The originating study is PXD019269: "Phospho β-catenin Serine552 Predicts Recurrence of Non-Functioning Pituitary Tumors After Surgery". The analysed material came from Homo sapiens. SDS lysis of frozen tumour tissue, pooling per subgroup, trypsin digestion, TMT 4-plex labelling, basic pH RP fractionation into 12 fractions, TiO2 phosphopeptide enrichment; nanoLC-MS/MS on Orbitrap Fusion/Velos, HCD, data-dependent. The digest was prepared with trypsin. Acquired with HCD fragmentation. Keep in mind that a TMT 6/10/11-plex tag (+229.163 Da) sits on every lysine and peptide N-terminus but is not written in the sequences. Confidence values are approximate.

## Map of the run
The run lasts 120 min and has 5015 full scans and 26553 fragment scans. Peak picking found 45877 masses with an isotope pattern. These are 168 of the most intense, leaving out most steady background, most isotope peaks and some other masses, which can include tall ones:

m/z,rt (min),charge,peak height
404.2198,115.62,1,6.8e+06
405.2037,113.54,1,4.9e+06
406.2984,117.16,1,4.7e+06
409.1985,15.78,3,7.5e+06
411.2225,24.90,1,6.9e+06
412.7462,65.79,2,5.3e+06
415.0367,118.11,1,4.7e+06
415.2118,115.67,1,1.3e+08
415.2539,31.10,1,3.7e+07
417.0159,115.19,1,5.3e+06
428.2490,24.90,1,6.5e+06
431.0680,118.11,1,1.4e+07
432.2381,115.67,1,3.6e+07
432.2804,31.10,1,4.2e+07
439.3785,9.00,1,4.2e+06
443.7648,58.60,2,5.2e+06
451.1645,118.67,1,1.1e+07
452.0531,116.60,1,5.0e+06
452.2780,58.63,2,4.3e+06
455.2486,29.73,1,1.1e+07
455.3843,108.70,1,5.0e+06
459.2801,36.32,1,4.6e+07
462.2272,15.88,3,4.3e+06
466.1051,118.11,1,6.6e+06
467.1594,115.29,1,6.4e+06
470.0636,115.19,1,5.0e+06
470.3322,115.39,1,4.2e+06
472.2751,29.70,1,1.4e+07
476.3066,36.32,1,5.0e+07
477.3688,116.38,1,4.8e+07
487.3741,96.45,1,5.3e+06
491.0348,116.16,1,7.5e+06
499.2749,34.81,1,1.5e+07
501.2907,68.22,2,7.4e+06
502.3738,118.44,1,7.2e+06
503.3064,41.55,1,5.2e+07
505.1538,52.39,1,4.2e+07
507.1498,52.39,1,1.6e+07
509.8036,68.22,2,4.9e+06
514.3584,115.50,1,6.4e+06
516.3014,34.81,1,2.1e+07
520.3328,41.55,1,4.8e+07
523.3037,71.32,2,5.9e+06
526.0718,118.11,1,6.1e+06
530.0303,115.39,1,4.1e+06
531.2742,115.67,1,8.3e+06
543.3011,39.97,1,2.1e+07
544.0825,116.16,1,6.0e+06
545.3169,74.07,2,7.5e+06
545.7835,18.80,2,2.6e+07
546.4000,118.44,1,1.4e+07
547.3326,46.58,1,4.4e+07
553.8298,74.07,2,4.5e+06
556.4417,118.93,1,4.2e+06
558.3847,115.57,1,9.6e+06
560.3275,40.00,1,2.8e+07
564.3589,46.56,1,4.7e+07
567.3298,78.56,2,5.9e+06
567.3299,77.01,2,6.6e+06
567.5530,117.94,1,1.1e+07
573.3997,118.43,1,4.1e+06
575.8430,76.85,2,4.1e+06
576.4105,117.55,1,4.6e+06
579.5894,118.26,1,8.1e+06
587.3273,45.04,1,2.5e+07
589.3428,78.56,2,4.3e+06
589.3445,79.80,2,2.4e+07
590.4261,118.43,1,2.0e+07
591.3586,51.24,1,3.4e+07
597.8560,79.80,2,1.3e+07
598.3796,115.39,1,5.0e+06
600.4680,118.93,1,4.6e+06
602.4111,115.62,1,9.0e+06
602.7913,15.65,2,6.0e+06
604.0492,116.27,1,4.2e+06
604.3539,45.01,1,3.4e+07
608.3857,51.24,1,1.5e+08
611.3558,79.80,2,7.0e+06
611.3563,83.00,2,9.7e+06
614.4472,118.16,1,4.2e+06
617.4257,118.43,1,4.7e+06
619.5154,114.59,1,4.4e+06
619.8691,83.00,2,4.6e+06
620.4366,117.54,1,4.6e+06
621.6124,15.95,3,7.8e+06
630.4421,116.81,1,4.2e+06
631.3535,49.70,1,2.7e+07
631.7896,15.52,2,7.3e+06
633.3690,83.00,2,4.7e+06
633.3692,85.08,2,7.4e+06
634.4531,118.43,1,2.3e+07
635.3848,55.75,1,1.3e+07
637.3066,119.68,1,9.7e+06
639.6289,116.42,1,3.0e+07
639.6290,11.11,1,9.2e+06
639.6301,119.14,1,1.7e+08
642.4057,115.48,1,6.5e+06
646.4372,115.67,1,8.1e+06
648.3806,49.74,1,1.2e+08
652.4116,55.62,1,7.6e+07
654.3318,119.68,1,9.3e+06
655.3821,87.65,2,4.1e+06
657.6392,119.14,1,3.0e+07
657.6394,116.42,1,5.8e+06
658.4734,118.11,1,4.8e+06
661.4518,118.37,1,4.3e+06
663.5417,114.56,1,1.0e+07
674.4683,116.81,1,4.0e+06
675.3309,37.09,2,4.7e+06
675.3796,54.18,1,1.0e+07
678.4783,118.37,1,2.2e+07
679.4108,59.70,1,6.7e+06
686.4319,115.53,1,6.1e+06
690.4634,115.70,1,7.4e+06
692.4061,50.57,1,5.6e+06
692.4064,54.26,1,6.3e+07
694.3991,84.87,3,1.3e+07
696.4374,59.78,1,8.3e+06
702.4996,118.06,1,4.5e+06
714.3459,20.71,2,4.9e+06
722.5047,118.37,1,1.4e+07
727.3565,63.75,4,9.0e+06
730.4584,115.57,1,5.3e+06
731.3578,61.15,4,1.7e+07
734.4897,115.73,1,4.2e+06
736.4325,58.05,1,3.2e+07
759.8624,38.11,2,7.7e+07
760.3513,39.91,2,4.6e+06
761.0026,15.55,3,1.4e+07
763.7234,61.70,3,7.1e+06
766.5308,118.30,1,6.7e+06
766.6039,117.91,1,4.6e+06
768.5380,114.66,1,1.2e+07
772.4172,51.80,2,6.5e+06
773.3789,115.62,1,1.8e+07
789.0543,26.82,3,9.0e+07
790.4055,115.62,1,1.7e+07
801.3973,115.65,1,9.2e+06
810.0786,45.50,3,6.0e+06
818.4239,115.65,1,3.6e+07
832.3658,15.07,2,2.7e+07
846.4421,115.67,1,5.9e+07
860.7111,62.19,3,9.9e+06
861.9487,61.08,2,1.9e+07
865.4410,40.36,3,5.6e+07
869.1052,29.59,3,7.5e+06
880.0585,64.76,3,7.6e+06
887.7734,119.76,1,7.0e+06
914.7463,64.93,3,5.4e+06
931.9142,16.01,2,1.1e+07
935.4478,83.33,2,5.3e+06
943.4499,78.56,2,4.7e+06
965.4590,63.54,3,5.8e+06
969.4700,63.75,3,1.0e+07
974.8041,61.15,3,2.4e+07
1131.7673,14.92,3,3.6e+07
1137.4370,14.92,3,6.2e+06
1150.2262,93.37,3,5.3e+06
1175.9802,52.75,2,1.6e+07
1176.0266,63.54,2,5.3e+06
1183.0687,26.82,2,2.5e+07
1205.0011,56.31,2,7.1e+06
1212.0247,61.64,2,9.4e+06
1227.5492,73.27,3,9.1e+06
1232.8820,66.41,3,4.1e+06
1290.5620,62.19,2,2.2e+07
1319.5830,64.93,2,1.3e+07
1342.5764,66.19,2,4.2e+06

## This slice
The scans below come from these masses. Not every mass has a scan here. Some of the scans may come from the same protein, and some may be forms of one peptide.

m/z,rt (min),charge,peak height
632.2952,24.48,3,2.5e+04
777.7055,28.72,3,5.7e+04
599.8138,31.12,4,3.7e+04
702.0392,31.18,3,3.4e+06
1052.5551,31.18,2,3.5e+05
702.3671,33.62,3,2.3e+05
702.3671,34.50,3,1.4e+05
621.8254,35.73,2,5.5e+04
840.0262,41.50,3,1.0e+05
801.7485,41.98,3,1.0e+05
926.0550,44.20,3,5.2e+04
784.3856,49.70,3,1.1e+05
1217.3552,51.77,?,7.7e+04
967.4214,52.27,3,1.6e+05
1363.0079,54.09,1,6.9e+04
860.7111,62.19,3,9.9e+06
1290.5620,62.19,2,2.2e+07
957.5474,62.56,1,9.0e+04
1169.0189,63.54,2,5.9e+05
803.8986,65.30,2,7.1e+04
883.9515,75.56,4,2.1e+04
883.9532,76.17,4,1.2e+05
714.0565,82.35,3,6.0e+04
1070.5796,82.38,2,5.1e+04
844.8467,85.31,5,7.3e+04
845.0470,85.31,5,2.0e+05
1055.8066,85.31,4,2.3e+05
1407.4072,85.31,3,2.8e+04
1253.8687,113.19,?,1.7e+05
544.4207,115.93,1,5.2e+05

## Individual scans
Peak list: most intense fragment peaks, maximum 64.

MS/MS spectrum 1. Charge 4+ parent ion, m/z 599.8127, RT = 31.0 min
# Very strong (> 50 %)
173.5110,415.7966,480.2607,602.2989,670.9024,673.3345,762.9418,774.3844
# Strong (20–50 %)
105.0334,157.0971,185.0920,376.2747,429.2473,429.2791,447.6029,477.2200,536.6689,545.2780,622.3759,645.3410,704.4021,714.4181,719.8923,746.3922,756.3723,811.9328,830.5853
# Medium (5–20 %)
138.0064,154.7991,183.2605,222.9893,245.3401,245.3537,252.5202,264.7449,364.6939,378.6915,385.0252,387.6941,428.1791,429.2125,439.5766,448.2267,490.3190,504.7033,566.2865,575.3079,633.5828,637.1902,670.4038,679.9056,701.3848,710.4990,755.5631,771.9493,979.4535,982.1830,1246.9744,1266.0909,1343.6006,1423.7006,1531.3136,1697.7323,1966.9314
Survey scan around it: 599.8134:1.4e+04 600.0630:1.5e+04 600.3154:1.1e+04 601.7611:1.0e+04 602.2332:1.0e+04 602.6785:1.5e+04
Annotated peaks: 376.2747 = y1; 830.5853 = y3; 415.7966 = y3²⁺; 719.8923 = y8²⁺; 480.2607 = y8³⁺; 811.9328 = y10²⁺; 575.3079 = y11³⁺; 545.2780 = b3; 602.2989 = b4; 673.3345 = b5; 774.3844 = b6; 622.3759 = y7-H3PO4²⁺; 670.9024 = y8-H3PO4²⁺; 714.4181 = y9-H3PO4²⁺; 762.9418 = y10-H3PO4²⁺; 756.3723 = b6-H2O; 645.3410 = a5; 746.3922 = a6; 157.0971 = internal PS-CO; 185.0920 = internal PS; 428.1791 = internal PSNE
Assignment: AEDGATPSPSNET(ph)PKK
Probability correct: 0.75
Alternatives: AEDGATPSPS(ph)NETPKK, probability 0.20
Source protein: Myristoylated alanine-rich C-kinase substrate (MARCKS, P29966)

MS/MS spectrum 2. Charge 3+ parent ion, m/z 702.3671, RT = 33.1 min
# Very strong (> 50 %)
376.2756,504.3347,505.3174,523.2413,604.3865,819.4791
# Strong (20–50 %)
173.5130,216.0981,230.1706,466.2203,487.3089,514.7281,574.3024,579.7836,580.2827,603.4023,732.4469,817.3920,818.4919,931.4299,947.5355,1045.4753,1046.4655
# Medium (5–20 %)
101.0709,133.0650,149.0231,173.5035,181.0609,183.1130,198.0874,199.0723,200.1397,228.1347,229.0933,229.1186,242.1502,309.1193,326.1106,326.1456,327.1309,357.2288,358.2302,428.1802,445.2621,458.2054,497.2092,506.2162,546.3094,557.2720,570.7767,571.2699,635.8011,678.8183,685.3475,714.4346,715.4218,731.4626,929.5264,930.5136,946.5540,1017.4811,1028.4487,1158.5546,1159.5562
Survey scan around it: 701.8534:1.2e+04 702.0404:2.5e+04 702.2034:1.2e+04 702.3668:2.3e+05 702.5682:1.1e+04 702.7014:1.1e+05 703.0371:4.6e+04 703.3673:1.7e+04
Annotated peaks: 376.2756 = y1; 505.3174 = y2; 604.3865 = y3; 732.4469 = y4; 819.4791 = y5; 947.5355 = y6; 358.2302 = b1; 445.2621 = b2; 574.3024 = b3; 817.3920 = b5; 931.4299 = b6; 1045.4753 = b7; 1158.5546 = b8; 487.3089 = y2-H2O; 714.4346 = y4-H2O; 715.4218 = y4-NH3; 929.5264 = y6-H2O; 930.5136 = y6-NH3; 557.2720 = b3-NH3; 1028.4487 = b7-NH3; 546.3094 = a3; 1017.4811 = a7; 198.0874 = internal QS-H2O; 200.1397 = internal NL-CO; 216.0981 = internal QS; 228.1347 = internal NL; 229.0933 = internal NN; 229.1186 = internal VQ(deam); 242.1502 = internal LQ; 101.0709 = Q immonium; 230.1706 = whole tag; 1159.5562 = b8 13C
Assignment: QSEENNNLQSQVQ(deam)K
Probability correct: 0.75
Alternatives: QSEENNNLQSQ(deam)VQK, probability 0.20
Source protein: Isoform 2 of Retrotransposon-derived protein PEG10 (PEG10, Q86TG7-2) (or a close relative)

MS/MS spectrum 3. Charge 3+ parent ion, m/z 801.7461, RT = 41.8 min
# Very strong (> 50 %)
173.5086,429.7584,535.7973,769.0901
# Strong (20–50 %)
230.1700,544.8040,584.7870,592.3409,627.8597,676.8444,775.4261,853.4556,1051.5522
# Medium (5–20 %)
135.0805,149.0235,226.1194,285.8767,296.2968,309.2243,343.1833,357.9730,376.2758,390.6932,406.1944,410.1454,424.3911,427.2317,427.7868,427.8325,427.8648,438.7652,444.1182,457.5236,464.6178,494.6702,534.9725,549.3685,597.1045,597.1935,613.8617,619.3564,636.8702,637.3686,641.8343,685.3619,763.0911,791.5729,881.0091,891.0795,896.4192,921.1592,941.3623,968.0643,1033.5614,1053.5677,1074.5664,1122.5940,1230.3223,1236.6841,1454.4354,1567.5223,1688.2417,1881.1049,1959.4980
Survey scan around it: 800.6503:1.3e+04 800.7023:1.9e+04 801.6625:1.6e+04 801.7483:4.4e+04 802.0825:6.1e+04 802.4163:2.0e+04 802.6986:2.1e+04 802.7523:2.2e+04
Annotated peaks: 685.3619 = y6; 343.1833 = y6²⁺; 853.4556 = y8; 427.2317 = y8²⁺; 1051.5522 = y10; 1122.5940 = y11; 584.7870 = b6²⁺; 676.8444 = b8²⁺; 1033.5614 = y10-H2O; 429.7584 = b4-H3PO4²⁺; 535.7973 = b6-H3PO4²⁺; 592.3409 = b7-H3PO4²⁺; 627.8597 = b8-H3PO4²⁺; 775.4261 = b11-H3PO4²⁺; 769.0901 = p-H3PO4³⁺; 226.1194 = internal PQ; 230.1700 = whole tag
Assignment: SDKS(ph)PDLAPTPAPQSTPR
Probability correct: 0.75
Alternatives: S(ph)DKSPDLAPTPAPQSTPR, probability 0.15
Source protein: Eukaryotic translation initiation factor 2A (EIF2A, Q9BY44)

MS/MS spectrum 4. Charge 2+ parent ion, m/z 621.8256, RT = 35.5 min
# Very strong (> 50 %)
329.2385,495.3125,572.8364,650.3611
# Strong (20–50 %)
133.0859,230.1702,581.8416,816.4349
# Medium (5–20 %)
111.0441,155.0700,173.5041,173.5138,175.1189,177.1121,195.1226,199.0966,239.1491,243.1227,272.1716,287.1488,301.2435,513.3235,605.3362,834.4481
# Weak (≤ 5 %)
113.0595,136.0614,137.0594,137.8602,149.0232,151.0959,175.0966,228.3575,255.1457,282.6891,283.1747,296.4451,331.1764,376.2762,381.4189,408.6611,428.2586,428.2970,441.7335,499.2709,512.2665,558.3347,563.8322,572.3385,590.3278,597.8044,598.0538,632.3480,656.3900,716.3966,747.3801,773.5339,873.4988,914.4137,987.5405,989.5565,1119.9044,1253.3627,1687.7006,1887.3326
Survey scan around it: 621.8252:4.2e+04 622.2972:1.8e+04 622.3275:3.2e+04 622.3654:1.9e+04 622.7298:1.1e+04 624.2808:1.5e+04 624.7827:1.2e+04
Annotated peaks: 175.1189 = y1; 272.1716 = y2; 650.3611 = y6; 914.4137 = y8; 329.2385 = b1; 255.1457 = y2-NH3; 632.3480 = y6-H2O; 816.4349 = y8-H3PO4; 495.3125 = b3-H3PO4; 873.4988 = b7-H3PO4; 301.2435 = a1; 572.8364 = p-H3PO4²⁺; 230.1702 = whole tag
Assignment: VPS(ph)PPPSPR
Probability correct: 0.90
Alternatives: n/a
Source protein: Pleckstrin homology domain-containing family G member 5 (PLEKHG5, O94827)

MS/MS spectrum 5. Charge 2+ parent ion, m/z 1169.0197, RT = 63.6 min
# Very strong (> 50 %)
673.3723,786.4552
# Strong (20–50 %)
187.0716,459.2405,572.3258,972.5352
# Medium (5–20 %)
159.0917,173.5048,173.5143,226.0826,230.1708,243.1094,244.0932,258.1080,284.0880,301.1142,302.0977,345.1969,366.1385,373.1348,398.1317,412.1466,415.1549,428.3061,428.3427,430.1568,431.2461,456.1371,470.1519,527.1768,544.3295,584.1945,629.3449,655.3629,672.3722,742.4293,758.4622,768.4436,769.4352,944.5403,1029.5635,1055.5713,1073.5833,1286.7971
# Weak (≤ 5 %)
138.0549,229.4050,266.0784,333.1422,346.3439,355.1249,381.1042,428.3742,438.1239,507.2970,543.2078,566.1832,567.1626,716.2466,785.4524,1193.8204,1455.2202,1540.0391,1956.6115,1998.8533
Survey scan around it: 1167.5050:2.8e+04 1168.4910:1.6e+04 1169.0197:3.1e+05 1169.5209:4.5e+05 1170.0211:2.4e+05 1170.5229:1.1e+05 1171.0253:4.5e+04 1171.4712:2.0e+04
Annotated peaks: 333.1422 = y4; 345.1969 = b1; 459.2405 = b2; 572.3258 = b3; 673.3723 = b4; 786.4552 = b5; 972.5352 = b6; 1073.5833 = b7; 187.0716 = y2-H2O; 244.0932 = y3-H2O; 430.1568 = y5-H2O; 655.3629 = b4-H2O; 768.4436 = b5-H2O; 769.4352 = b5-NH3; 1055.5713 = b7-H2O; 431.2461 = a2; 544.3295 = a3; 758.4622 = a5; 944.5403 = a6; 243.1094 = internal NQ; 258.1080 = internal AGE; 284.0880 = internal GDE-H2O; 301.1142 = internal QGD; 302.0977 = internal GDE; 373.1348 = internal EGDA; 415.1549 = internal NQGD; 159.0917 = W immonium; 230.1708 = whole tag
Assignment: DNLTLWTSENQGDEGDAGEG
Probability correct: 0.90
Alternatives: n/a
Source protein: 14-3-3 protein beta/alpha (YWHAB, P31946)

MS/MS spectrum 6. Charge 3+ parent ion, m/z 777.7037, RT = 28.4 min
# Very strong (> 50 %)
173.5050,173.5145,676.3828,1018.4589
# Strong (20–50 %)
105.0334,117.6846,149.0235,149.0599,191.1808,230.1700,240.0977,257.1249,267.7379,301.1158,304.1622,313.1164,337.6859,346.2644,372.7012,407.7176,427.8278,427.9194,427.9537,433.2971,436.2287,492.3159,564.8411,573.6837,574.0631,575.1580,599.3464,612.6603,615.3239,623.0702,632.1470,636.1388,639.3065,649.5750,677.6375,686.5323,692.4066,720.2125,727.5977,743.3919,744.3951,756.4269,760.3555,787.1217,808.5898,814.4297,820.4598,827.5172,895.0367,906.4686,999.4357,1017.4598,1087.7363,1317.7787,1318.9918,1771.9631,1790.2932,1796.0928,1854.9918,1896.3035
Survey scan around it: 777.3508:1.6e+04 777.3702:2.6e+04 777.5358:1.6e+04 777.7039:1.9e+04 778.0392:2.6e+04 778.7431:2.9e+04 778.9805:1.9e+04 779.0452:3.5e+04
Annotated peaks: 304.1622 = y2; 760.3555 = y7; 1017.4598 = y10; 615.3239 = b5; 743.3919 = b7; 814.4297 = b8; 999.4357 = y10-H2O; 230.1700 = whole tag
Assignment: GAGEAGAAGEAGSVGEAGGVNEER
Probability correct: 0.90
Alternatives: n/a
Source protein: Paraneoplastic antigen Ma6F (PNMA6F, A0A0J9YX94)

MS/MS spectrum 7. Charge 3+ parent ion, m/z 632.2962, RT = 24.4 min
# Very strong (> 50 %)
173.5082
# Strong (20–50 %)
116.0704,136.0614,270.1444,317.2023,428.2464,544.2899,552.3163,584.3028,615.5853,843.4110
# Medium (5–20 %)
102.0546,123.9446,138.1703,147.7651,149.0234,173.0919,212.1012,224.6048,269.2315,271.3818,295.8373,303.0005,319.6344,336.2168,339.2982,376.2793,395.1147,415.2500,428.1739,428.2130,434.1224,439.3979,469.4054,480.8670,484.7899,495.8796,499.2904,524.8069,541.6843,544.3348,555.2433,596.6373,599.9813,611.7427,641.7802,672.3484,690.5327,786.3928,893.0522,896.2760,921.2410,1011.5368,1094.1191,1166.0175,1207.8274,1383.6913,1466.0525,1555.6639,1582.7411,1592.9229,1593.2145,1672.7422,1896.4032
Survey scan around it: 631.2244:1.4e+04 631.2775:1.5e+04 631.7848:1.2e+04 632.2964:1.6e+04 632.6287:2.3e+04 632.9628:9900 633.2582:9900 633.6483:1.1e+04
Annotated peaks: 116.0704 = y1; 173.0919 = y2; 270.1444 = y3; 415.2500 = b2; 544.2899 = b3; 672.3484 = b4; 786.3928 = b5; 843.4110 = b6; 102.0546 = E immonium
Assignment: NAEQNGPVDGQGDNPGP
Probability correct: 0.99
Alternatives: n/a
Source protein: Heat shock 70 kDa protein 4 (HSPA4, P34932)

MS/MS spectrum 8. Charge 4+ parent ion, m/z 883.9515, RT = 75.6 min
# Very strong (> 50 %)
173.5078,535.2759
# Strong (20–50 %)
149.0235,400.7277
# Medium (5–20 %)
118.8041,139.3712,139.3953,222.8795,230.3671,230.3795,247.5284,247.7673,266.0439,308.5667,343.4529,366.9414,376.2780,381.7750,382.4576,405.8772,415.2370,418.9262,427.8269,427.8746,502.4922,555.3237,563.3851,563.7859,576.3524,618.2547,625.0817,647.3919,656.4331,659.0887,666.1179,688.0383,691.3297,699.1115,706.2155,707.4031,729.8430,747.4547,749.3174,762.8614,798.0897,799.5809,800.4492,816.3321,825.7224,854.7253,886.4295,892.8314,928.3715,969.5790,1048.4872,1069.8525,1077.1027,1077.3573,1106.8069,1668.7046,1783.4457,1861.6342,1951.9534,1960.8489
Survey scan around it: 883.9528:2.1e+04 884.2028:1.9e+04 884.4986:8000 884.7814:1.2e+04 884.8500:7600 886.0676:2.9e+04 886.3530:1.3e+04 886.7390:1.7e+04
Annotated peaks: 376.2780 = y1; 576.3524 = y3; 647.3919 = y4; 800.4492 = b5; 400.7277 = b5²⁺; 535.2759 = b8²⁺; 563.7859 = b9²⁺; 762.8614 = b13²⁺
Assignment: LREGDGPDGPADDGAGAQADLEHSLLVAAEK
Probability correct: 0.60
Alternatives: n/a
Source protein: Pro-opiomelanocortin (POMC, P01189), if the peptide is right

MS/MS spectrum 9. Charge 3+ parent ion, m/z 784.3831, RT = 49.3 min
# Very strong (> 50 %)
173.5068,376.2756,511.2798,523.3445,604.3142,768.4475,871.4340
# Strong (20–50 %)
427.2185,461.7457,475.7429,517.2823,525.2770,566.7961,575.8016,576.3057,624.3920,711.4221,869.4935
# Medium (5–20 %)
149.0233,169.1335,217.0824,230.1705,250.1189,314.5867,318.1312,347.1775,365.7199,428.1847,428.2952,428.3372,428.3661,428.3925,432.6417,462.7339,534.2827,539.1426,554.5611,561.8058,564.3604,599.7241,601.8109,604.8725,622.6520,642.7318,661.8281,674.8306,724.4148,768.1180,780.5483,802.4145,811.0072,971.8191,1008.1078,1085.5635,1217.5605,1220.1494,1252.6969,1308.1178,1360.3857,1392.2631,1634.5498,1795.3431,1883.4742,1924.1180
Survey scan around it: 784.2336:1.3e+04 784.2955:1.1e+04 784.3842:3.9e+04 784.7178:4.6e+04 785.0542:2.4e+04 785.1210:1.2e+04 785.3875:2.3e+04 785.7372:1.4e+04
Annotated peaks: 376.2756 = y1; 523.3445 = y2; 624.3920 = y3; 711.4221 = y4; 768.4475 = y5; 869.4935 = y6; 1085.5635 = y8; 517.2823 = b3; 604.3142 = b4; 802.4145 = b6; 534.2827 = y8-H2O²⁺; 871.4340 = b7-H3PO4; 318.1312 = internal TSE; 230.1705 = whole tag
Assignment: SAESPTS(ph)PVTSETGSTFK
Probability correct: 0.98
Alternatives: n/a
Source protein: A-kinase anchor protein 12 (AKAP12, Q02952)

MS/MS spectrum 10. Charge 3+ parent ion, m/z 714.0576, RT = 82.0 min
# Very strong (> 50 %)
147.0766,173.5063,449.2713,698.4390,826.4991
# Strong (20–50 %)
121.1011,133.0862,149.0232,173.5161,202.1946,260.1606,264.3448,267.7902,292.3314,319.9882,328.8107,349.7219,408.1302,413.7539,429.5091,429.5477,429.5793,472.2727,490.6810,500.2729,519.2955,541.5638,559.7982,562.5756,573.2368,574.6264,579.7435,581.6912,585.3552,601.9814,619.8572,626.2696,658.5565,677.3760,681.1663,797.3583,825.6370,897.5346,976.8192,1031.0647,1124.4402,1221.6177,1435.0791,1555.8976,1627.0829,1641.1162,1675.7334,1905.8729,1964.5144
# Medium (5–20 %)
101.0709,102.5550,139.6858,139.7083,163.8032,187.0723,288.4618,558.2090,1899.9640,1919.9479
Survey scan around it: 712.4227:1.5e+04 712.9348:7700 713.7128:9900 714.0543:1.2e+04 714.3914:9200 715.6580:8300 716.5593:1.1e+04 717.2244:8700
Annotated peaks: 147.0766 = y1; 260.1606 = y2; 472.2727 = b2; 585.3552 = b3; 698.4390 = b4; 826.4991 = b5; 897.5346 = b6; 101.0709 = Q immonium
Assignment: QNLLQAAGNVGQASGELLQ
Probability correct: 0.90
Alternatives: n/a
Source protein: Talin-1 (TLN1, Q9Y490)

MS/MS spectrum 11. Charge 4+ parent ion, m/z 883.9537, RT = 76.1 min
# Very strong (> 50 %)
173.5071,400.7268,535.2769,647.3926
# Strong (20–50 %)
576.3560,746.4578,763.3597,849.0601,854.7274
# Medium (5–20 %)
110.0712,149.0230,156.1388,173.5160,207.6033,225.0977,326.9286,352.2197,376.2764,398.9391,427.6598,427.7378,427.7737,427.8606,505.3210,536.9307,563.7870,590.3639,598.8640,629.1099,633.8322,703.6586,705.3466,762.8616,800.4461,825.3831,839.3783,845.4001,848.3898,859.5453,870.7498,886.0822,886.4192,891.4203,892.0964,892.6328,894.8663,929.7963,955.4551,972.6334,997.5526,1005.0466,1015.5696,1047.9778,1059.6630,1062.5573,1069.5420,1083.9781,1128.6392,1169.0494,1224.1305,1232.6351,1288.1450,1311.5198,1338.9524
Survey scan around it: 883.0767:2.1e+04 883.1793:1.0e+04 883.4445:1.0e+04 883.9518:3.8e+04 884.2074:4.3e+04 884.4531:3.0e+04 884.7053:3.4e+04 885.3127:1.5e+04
Annotated peaks: 376.2764 = y1; 505.3210 = y2; 576.3560 = y3; 647.3926 = y4; 746.4578 = y5; 859.5453 = y6; 972.6334 = y7; 1059.6630 = y8; 598.8640 = y9²⁺; 1005.0466 = y18²⁺; 1062.5573 = y19²⁺; 1232.6351 = y23²⁺; 800.4461 = b5; 400.7268 = b5²⁺; 1069.5420 = b8; 535.2769 = b8²⁺; 563.7870 = b9²⁺; 705.3466 = b12²⁺; 762.8616 = b13²⁺; 1047.9778 = b20²⁺; 1169.0494 = b22²⁺; 825.3831 = b23³⁺; 892.0964 = b25³⁺; 1224.1305 = y23-NH3²⁺; 225.0977 = internal HS; 110.0712 = H immonium; 763.3597 = b13²⁺ 13C
Assignment: LREGDGPDGPADDGAGAQADLEHSLLVAAEK
Probability correct: 0.99
Alternatives: n/a
Source protein: Pro-opiomelanocortin (POMC, P01189)

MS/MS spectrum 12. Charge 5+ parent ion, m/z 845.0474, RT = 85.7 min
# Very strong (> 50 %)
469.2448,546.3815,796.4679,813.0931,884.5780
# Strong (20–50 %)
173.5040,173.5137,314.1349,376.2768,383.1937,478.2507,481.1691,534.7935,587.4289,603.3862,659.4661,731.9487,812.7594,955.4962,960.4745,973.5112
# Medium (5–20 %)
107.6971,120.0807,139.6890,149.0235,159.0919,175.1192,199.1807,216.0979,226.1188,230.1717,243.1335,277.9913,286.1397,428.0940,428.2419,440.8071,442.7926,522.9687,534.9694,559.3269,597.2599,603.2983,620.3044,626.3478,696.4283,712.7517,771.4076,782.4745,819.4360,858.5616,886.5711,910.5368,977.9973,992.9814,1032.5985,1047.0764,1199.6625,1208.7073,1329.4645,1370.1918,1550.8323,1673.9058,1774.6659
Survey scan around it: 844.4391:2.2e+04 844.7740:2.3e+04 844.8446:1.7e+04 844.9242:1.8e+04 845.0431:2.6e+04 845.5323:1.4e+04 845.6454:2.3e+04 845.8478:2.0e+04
Annotated peaks: 376.2768 = y1; 546.3815 = y3; 659.4661 = y4; 884.5780 = y6; 442.7926 = y6²⁺; 587.4289 = b1; 440.8071 = b4²⁺; 603.3862 = b7²⁺; 696.4283 = b8²⁺; 731.9487 = b9²⁺; 796.4679 = b10²⁺; 159.0919 = W immonium; 230.1717 = whole tag
Assignment: KPPVPLDWAEVQSQGEETNASDQQNEPQLGLK with an M+1 precursor
Probability correct: 0.85
Alternatives: n/a
Source protein: SUMO-activating enzyme subunit 2 (UBA2, Q9UBT2)

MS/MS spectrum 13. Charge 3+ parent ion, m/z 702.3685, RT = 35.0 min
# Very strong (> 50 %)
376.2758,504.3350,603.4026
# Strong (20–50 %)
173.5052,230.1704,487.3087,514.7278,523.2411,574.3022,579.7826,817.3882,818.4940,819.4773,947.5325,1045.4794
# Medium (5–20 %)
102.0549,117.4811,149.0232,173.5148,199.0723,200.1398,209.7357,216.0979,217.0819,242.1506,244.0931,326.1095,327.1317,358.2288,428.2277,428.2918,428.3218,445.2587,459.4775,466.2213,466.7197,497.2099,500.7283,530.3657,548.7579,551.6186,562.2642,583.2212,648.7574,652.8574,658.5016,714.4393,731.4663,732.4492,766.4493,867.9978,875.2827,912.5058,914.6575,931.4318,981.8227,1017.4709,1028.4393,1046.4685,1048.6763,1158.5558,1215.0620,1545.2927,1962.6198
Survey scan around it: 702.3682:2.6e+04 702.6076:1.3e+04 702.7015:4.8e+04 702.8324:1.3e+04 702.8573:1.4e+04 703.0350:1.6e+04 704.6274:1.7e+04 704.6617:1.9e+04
Annotated peaks: 376.2758 = y1; 504.3350 = y2; 603.4026 = y3; 732.4492 = y4; 819.4773 = y5; 947.5325 = y6; 358.2288 = b1; 445.2587 = b2; 574.3022 = b3; 817.3882 = b5; 931.4318 = b6; 1045.4794 = b7; 1158.5558 = b8; 487.3087 = y2-NH3; 714.4393 = y4-H2O; 1028.4393 = b7-NH3; 199.0723 = internal SE-H2O; 216.0979 = internal QS; 217.0819 = internal SE; 242.1506 = internal LQ; 244.0931 = internal EN; 102.0549 = E immonium; 230.1704 = whole tag
Assignment: QSEENNNLQSQ(deam)VQK
Probability correct: 0.70
Alternatives: QSEENNNLQ(deam)SQVQK, probability 0.25
Source protein: Isoform 2 of Retrotransposon-derived protein PEG10 (PEG10, Q86TG7-2) (or a close relative)

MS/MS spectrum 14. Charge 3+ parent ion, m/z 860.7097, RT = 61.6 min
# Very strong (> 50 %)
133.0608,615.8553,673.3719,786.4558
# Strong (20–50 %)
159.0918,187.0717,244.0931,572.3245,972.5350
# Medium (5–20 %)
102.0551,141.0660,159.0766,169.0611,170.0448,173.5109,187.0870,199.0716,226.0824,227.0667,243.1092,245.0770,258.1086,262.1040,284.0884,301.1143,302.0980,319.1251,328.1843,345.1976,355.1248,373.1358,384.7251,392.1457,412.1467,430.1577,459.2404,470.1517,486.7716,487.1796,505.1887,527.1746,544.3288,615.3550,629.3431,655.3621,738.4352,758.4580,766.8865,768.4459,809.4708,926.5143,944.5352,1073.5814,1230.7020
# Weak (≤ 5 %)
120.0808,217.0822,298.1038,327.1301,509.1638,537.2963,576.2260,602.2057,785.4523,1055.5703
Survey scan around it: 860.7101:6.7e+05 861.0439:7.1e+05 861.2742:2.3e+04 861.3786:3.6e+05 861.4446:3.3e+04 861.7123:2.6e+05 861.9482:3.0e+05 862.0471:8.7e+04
Against scan 5, this peptide measures about 243.08 Da heavier. Shared peaks include scan 5's b1, b2, b3, b4, b5, b6 and b7. Moved by the same mass: that scan's y4 to 576.2260 (y6 here).
Annotated peaks: 133.0608 = y1; 262.1040 = y2; 319.1251 = y3; 505.1887 = y5; 576.2260 = y6; 345.1976 = b1; 459.2404 = b2; 572.3245 = b3; 673.3719 = b4; 786.4558 = b5; 972.5350 = b6; 1073.5814 = b7; 244.0931 = y2-H2O; 245.0770 = y2-NH3; 301.1143 = y3-H2O; 302.0980 = y3-NH3; 430.1577 = y4-H2O; 487.1796 = y5-H2O; 655.3621 = b4-H2O; 768.4459 = b5-H2O; 1055.5703 = b7-H2O; 544.3288 = a3; 758.4580 = a5; 944.5352 = a6; 159.0766 = internal EG-CO; 169.0611 = internal EG-H2O; 187.0717 = internal EG; 199.0716 = internal SE-H2O; 217.0822 = internal SE; 243.1092 = internal NQ; 258.1086 = internal AGE; 373.1358 = internal EGDA; 102.0551 = E immonium; 159.0918 = W immonium
Assignment: DNLTLWTSENQGDEGDAGEGEN
Probability correct: 0.99
Alternatives: n/a
Source protein: 14-3-3 protein beta/alpha (YWHAB, P31946)

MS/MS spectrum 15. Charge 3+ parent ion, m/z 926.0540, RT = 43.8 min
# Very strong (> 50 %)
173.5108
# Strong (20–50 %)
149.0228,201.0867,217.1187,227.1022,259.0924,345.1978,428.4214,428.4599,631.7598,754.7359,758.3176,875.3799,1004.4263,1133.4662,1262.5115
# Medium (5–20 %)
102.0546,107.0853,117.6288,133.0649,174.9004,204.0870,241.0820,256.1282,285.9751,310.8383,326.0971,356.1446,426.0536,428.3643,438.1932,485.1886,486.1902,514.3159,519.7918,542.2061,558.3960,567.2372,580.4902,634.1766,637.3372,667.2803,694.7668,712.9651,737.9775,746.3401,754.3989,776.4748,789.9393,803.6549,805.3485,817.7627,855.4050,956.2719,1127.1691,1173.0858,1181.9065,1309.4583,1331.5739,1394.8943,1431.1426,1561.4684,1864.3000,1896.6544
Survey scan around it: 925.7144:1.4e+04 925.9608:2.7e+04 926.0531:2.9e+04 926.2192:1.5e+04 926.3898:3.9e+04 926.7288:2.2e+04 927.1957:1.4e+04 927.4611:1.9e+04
Annotated peaks: 746.3401 = b4; 875.3799 = b5; 1004.4263 = b6; 1133.4662 = b7; 1262.5115 = b8; 102.0546 = E immonium
Assignment: EEEEEEEEEEASTEYGHQAHR
Probability correct: 0.55
Alternatives: n/a
Source protein: Sarcoplasmic reticulum histidine-rich calcium-binding protein (HRC, P23327), if the peptide is right

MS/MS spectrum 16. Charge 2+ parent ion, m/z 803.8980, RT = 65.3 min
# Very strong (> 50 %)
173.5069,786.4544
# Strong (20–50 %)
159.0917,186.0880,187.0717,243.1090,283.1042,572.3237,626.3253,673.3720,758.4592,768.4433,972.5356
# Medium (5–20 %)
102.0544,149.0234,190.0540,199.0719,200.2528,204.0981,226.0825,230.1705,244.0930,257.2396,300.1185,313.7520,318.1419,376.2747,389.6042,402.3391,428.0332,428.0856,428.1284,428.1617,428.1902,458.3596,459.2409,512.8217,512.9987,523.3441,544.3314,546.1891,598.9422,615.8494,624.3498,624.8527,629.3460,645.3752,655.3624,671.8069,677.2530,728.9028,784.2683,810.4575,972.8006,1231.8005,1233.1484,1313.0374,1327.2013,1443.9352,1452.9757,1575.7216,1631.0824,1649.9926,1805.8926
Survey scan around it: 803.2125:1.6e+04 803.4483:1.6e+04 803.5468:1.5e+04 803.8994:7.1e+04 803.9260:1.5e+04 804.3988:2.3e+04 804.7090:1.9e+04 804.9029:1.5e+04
Relative to scan 5, this peptide measures about 730.24 Da lighter. The peaks in common include that scan's b2, b3, b4, b5 and b6.
Annotated peaks: 204.0981 = y2; 318.1419 = y3; 459.2409 = b2; 572.3237 = b3; 673.3720 = b4; 786.4544 = b5; 972.5356 = b6; 186.0880 = y2-H2O; 187.0717 = y2-NH3; 655.3624 = b4-H2O; 768.4433 = b5-H2O; 544.3314 = a3; 645.3752 = a4; 758.4592 = a5; 102.0544 = E immonium; 159.0917 = W immonium; 230.1705 = whole tag
Assignment: DNLTLWTSENQG
Probability correct: 0.99
Alternatives: n/a
Source protein: 14-3-3 protein beta/alpha (YWHAB, P31946)

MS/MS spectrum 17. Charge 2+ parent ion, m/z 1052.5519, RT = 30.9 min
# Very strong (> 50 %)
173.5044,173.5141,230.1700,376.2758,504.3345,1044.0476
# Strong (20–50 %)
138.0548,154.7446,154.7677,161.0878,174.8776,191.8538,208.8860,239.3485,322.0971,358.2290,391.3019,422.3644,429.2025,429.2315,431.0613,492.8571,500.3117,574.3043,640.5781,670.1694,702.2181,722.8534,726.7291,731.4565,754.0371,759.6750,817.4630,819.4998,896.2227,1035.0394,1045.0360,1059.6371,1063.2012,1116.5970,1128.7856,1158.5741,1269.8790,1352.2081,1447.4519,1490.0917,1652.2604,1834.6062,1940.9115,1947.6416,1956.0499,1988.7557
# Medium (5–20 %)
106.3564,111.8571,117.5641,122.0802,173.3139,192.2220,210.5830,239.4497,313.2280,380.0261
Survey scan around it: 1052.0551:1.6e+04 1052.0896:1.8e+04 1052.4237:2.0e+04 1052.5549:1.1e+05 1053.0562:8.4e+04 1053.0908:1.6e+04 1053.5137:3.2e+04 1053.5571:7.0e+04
Annotated peaks: 376.2758 = y1; 504.3345 = y2; 731.4565 = y4; 1059.6371 = y7; 358.2290 = b1; 574.3043 = b3; 1044.0476 = p-NH3²⁺; 230.1700 = whole tag
Assignment: QSEENNNLQSQVQK
Probability correct: 0.99
Alternatives: n/a
Source protein: Isoform 2 of Retrotransposon-derived protein PEG10 (PEG10, Q86TG7-2) (or a close relative)

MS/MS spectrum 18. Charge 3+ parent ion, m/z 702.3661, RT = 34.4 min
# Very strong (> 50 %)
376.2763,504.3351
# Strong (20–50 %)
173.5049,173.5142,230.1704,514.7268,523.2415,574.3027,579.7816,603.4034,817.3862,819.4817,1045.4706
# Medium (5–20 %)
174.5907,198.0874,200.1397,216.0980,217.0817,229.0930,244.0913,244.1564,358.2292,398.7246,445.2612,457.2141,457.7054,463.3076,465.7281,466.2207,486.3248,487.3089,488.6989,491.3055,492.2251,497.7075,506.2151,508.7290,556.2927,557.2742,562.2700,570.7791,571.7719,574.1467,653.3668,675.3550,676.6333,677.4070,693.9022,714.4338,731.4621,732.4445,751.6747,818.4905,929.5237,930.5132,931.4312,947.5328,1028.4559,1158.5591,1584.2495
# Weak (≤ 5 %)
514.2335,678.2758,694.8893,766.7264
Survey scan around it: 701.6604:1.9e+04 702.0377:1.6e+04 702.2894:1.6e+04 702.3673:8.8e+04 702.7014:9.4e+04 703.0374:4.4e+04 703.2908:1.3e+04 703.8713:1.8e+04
Relative to scan 17, the neutral mass is about 0.99 Da heavier. Recurring here: that scan's b1, b3, y1 and y2. Shifted by that mass: that scan's y4 to 732.4445.
Annotated peaks: 376.2763 = y1; 504.3351 = y2; 603.4034 = y3; 732.4445 = y4; 819.4817 = y5; 947.5328 = y6; 358.2292 = b1; 445.2612 = b2; 574.3027 = b3; 817.3862 = b5; 931.4312 = b6; 1045.4706 = b7; 1158.5591 = b8; 486.3248 = y2-H2O; 487.3089 = y2-NH3; 244.1564 = y2-NH3²⁺; 714.4338 = y4-H2O; 929.5237 = y6-H2O; 930.5132 = y6-NH3; 556.2927 = b3-H2O; 557.2742 = b3-NH3; 1028.4559 = b7-NH3; 198.0874 = internal QS-H2O; 216.0980 = internal QS; 217.0817 = internal SE; 229.0930 = internal NN; 244.0913 = internal EN; 230.1704 = whole tag
Assignment: QSEENNNLQSQ(deam)VQK
Probability correct: 0.65
Alternatives: QSEENNNLQ(deam)SQVQK, probability 0.35
Source protein: Isoform 2 of Retrotransposon-derived protein PEG10 (PEG10, Q86TG7-2) (or a close relative)

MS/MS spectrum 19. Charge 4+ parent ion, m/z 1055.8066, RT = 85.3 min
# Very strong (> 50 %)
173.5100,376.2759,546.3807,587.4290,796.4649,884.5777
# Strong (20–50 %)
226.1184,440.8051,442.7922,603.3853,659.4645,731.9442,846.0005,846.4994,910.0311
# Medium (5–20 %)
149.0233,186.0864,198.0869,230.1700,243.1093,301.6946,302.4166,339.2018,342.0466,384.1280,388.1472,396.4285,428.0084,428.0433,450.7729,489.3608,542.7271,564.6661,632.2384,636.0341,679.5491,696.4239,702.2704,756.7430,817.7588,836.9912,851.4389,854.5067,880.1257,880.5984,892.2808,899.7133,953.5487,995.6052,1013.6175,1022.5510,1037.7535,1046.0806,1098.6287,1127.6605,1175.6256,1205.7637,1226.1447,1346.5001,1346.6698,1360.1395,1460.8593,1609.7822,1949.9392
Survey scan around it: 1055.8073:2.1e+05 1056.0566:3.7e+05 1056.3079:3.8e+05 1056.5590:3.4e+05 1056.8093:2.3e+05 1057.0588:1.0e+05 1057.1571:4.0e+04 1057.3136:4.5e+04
Annotated peaks: 376.2759 = y1; 489.3608 = y2; 546.3807 = y3; 659.4645 = y4; 884.5777 = y6; 442.7922 = y6²⁺; 1013.6175 = y7; 1127.6605 = y8; 587.4290 = b1; 880.5984 = b4; 440.8051 = b4²⁺; 1205.7637 = b7; 603.3853 = b7²⁺; 696.4239 = b8²⁺; 731.9442 = b9²⁺; 796.4649 = b10²⁺; 846.0005 = b11²⁺; 910.0311 = b12²⁺; 953.5487 = b13²⁺; 1046.0806 = b15²⁺; 995.6052 = y7-H2O; 836.9912 = b11-H2O²⁺; 186.0864 = internal QG; 226.1184 = internal PQ; 243.1093 = internal QN; 339.2018 = internal PQL; 388.1472 = internal NASD; 230.1700 = whole tag; 846.4994 = b11²⁺ 13C
Assignment: KPPVPLDWAEVQSQGEETNASDQQNEPQLGLK
Probability correct: 0.99
Alternatives: n/a
Source protein: SUMO-activating enzyme subunit 2 (UBA2, Q9UBT2)

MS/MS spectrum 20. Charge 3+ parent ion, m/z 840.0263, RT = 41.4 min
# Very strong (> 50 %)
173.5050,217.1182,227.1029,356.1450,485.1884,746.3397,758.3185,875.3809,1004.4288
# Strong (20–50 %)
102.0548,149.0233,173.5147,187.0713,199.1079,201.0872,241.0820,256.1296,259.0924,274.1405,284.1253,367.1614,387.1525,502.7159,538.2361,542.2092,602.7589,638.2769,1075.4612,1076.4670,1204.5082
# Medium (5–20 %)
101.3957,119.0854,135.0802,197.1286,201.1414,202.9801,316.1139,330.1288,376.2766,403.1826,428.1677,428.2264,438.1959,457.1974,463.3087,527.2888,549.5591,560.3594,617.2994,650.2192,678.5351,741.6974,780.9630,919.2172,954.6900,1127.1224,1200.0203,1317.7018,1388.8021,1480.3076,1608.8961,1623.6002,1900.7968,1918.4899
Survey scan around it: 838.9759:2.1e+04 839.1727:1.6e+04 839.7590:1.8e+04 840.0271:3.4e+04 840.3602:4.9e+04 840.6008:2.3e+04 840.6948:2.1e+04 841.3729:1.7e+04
Annotated peaks: 617.2994 = b3; 746.3397 = b4; 875.3809 = b5; 1004.4288 = b6; 102.0548 = E immonium
Assignment: EEEEEEEEASTEYGHQAHR
Probability correct: 0.50
Alternatives: n/a
Source protein: Sarcoplasmic reticulum histidine-rich calcium-binding protein (HRC, P23327), if the peptide is right

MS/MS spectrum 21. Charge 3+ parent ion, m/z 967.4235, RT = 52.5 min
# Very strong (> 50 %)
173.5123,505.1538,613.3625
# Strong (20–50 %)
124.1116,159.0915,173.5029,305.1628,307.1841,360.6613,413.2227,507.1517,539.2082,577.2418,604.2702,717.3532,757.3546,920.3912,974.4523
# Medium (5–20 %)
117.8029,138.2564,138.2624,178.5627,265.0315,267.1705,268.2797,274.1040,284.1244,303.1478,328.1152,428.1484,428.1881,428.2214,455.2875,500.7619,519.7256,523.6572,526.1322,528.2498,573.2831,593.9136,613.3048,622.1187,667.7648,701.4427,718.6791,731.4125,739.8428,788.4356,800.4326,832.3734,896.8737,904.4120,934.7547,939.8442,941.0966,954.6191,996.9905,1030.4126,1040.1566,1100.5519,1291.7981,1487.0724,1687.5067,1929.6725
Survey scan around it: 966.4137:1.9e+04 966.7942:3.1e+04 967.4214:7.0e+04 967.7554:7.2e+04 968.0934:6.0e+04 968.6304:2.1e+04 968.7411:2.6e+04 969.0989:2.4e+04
Annotated peaks: 604.2702 = y5; 717.3532 = y6; 832.3734 = y7; 974.4523 = y9; 519.7256 = b7²⁺; 577.2418 = b8²⁺; 455.2875 = b2-H2O; 613.3625 = b4-H3PO4; 307.1841 = b4-H3PO4²⁺; 413.2227 = b6-H3PO4²⁺; 528.2498 = b8-H3PO4²⁺; 613.3048 = b10-H3PO4²⁺; 757.3546 = b13-H3PO4²⁺; 934.7547 = p-H3PO4³⁺; 328.1152 = internal PDD; 159.0915 = W immonium
Assignment: RSAS(ph)PDDDLGSSNWEAADLGNEER
Probability correct: 0.75
Alternatives: RS(ph)ASPDDDLGSSNWEAADLGNEER, probability 0.10
Source protein: Small acidic protein (SMAP, O00193)

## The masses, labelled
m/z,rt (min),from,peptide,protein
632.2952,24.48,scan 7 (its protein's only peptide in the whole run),NAEQNGPVDGQGDNPGP,HSPA4 (rests on one peptide)
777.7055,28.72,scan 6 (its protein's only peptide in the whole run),GAGEAGAAGEAGSVGEAGGVNEER,PNMA6F (rests on one peptide)
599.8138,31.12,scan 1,AEDGATPSPSNET(ph)PKK (site uncertain),MARCKS
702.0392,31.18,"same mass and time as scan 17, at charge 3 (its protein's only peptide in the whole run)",QSEENNNLQSQVQK,PEG10 (or a close relative) (rests on one peptide)
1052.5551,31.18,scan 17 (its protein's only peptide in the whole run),QSEENNNLQSQVQK,PEG10 (or a close relative) (rests on one peptide)
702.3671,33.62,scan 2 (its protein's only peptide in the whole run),QSEENNNLQSQVQ(deam)K (site uncertain),PEG10 (or a close relative) (rests on one peptide)
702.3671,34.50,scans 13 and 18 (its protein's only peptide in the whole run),QSEENNNLQSQ(deam)VQK (site uncertain),PEG10 (or a close relative) (rests on one peptide)
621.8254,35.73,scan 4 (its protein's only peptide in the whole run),VPS(ph)PPPSPR,PLEKHG5 (rests on one peptide)
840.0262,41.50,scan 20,EEEEEEEEASTEYGHQAHR (only a guess),"HRC, if the peptide is right"
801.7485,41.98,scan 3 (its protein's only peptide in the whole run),SDKS(ph)PDLAPTPAPQSTPR (site uncertain),EIF2A (rests on one peptide)
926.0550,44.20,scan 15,EEEEEEEEEEASTEYGHQAHR (uncertain),"HRC, if the peptide is right"
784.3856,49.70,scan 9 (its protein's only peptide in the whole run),SAESPTS(ph)PVTSETGSTFK,AKAP12 (rests on one peptide)
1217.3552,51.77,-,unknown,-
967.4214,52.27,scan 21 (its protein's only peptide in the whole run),RSAS(ph)PDDDLGSSNWEAADLGNEER (site uncertain),SMAP (rests on one peptide)
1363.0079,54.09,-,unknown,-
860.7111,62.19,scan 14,DNLTLWTSENQGDEGDAGEGEN,YWHAB
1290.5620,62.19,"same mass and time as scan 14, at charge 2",DNLTLWTSENQGDEGDAGEGEN,YWHAB
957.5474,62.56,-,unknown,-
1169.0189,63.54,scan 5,DNLTLWTSENQGDEGDAGEG,YWHAB
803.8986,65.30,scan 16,DNLTLWTSENQG,YWHAB
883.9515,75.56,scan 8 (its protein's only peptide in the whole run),LREGDGPDGPADDGAGAQADLEHSLLVAAEK (uncertain),"POMC, if the peptide is right (rests on one peptide)"
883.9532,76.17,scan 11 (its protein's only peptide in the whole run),LREGDGPDGPADDGAGAQADLEHSLLVAAEK,POMC (rests on one peptide)
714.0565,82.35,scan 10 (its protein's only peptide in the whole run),QNLLQAAGNVGQASGELLQ,TLN1 (rests on one peptide)
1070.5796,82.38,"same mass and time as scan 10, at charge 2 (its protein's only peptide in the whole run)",QNLLQAAGNVGQASGELLQ,TLN1 (rests on one peptide)
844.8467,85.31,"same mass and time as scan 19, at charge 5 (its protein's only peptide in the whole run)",KPPVPLDWAEVQSQGEETNASDQQNEPQLGLK,UBA2 (rests on one peptide)
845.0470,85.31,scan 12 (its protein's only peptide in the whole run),KPPVPLDWAEVQSQGEETNASDQQNEPQLGLK with an M+1 precursor,UBA2 (rests on one peptide)
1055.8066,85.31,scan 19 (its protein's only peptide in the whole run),KPPVPLDWAEVQSQGEETNASDQQNEPQLGLK,UBA2 (rests on one peptide)
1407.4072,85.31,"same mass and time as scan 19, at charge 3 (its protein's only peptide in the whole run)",KPPVPLDWAEVQSQGEETNASDQQNEPQLGLK,UBA2 (rests on one peptide)
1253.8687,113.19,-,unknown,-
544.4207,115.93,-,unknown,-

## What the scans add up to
- Scans 5, 14 and 16: 3 peptides of 14-3-3 protein beta/alpha (YWHAB, P31946). These scans cover residues 225-246 of its 246 residues.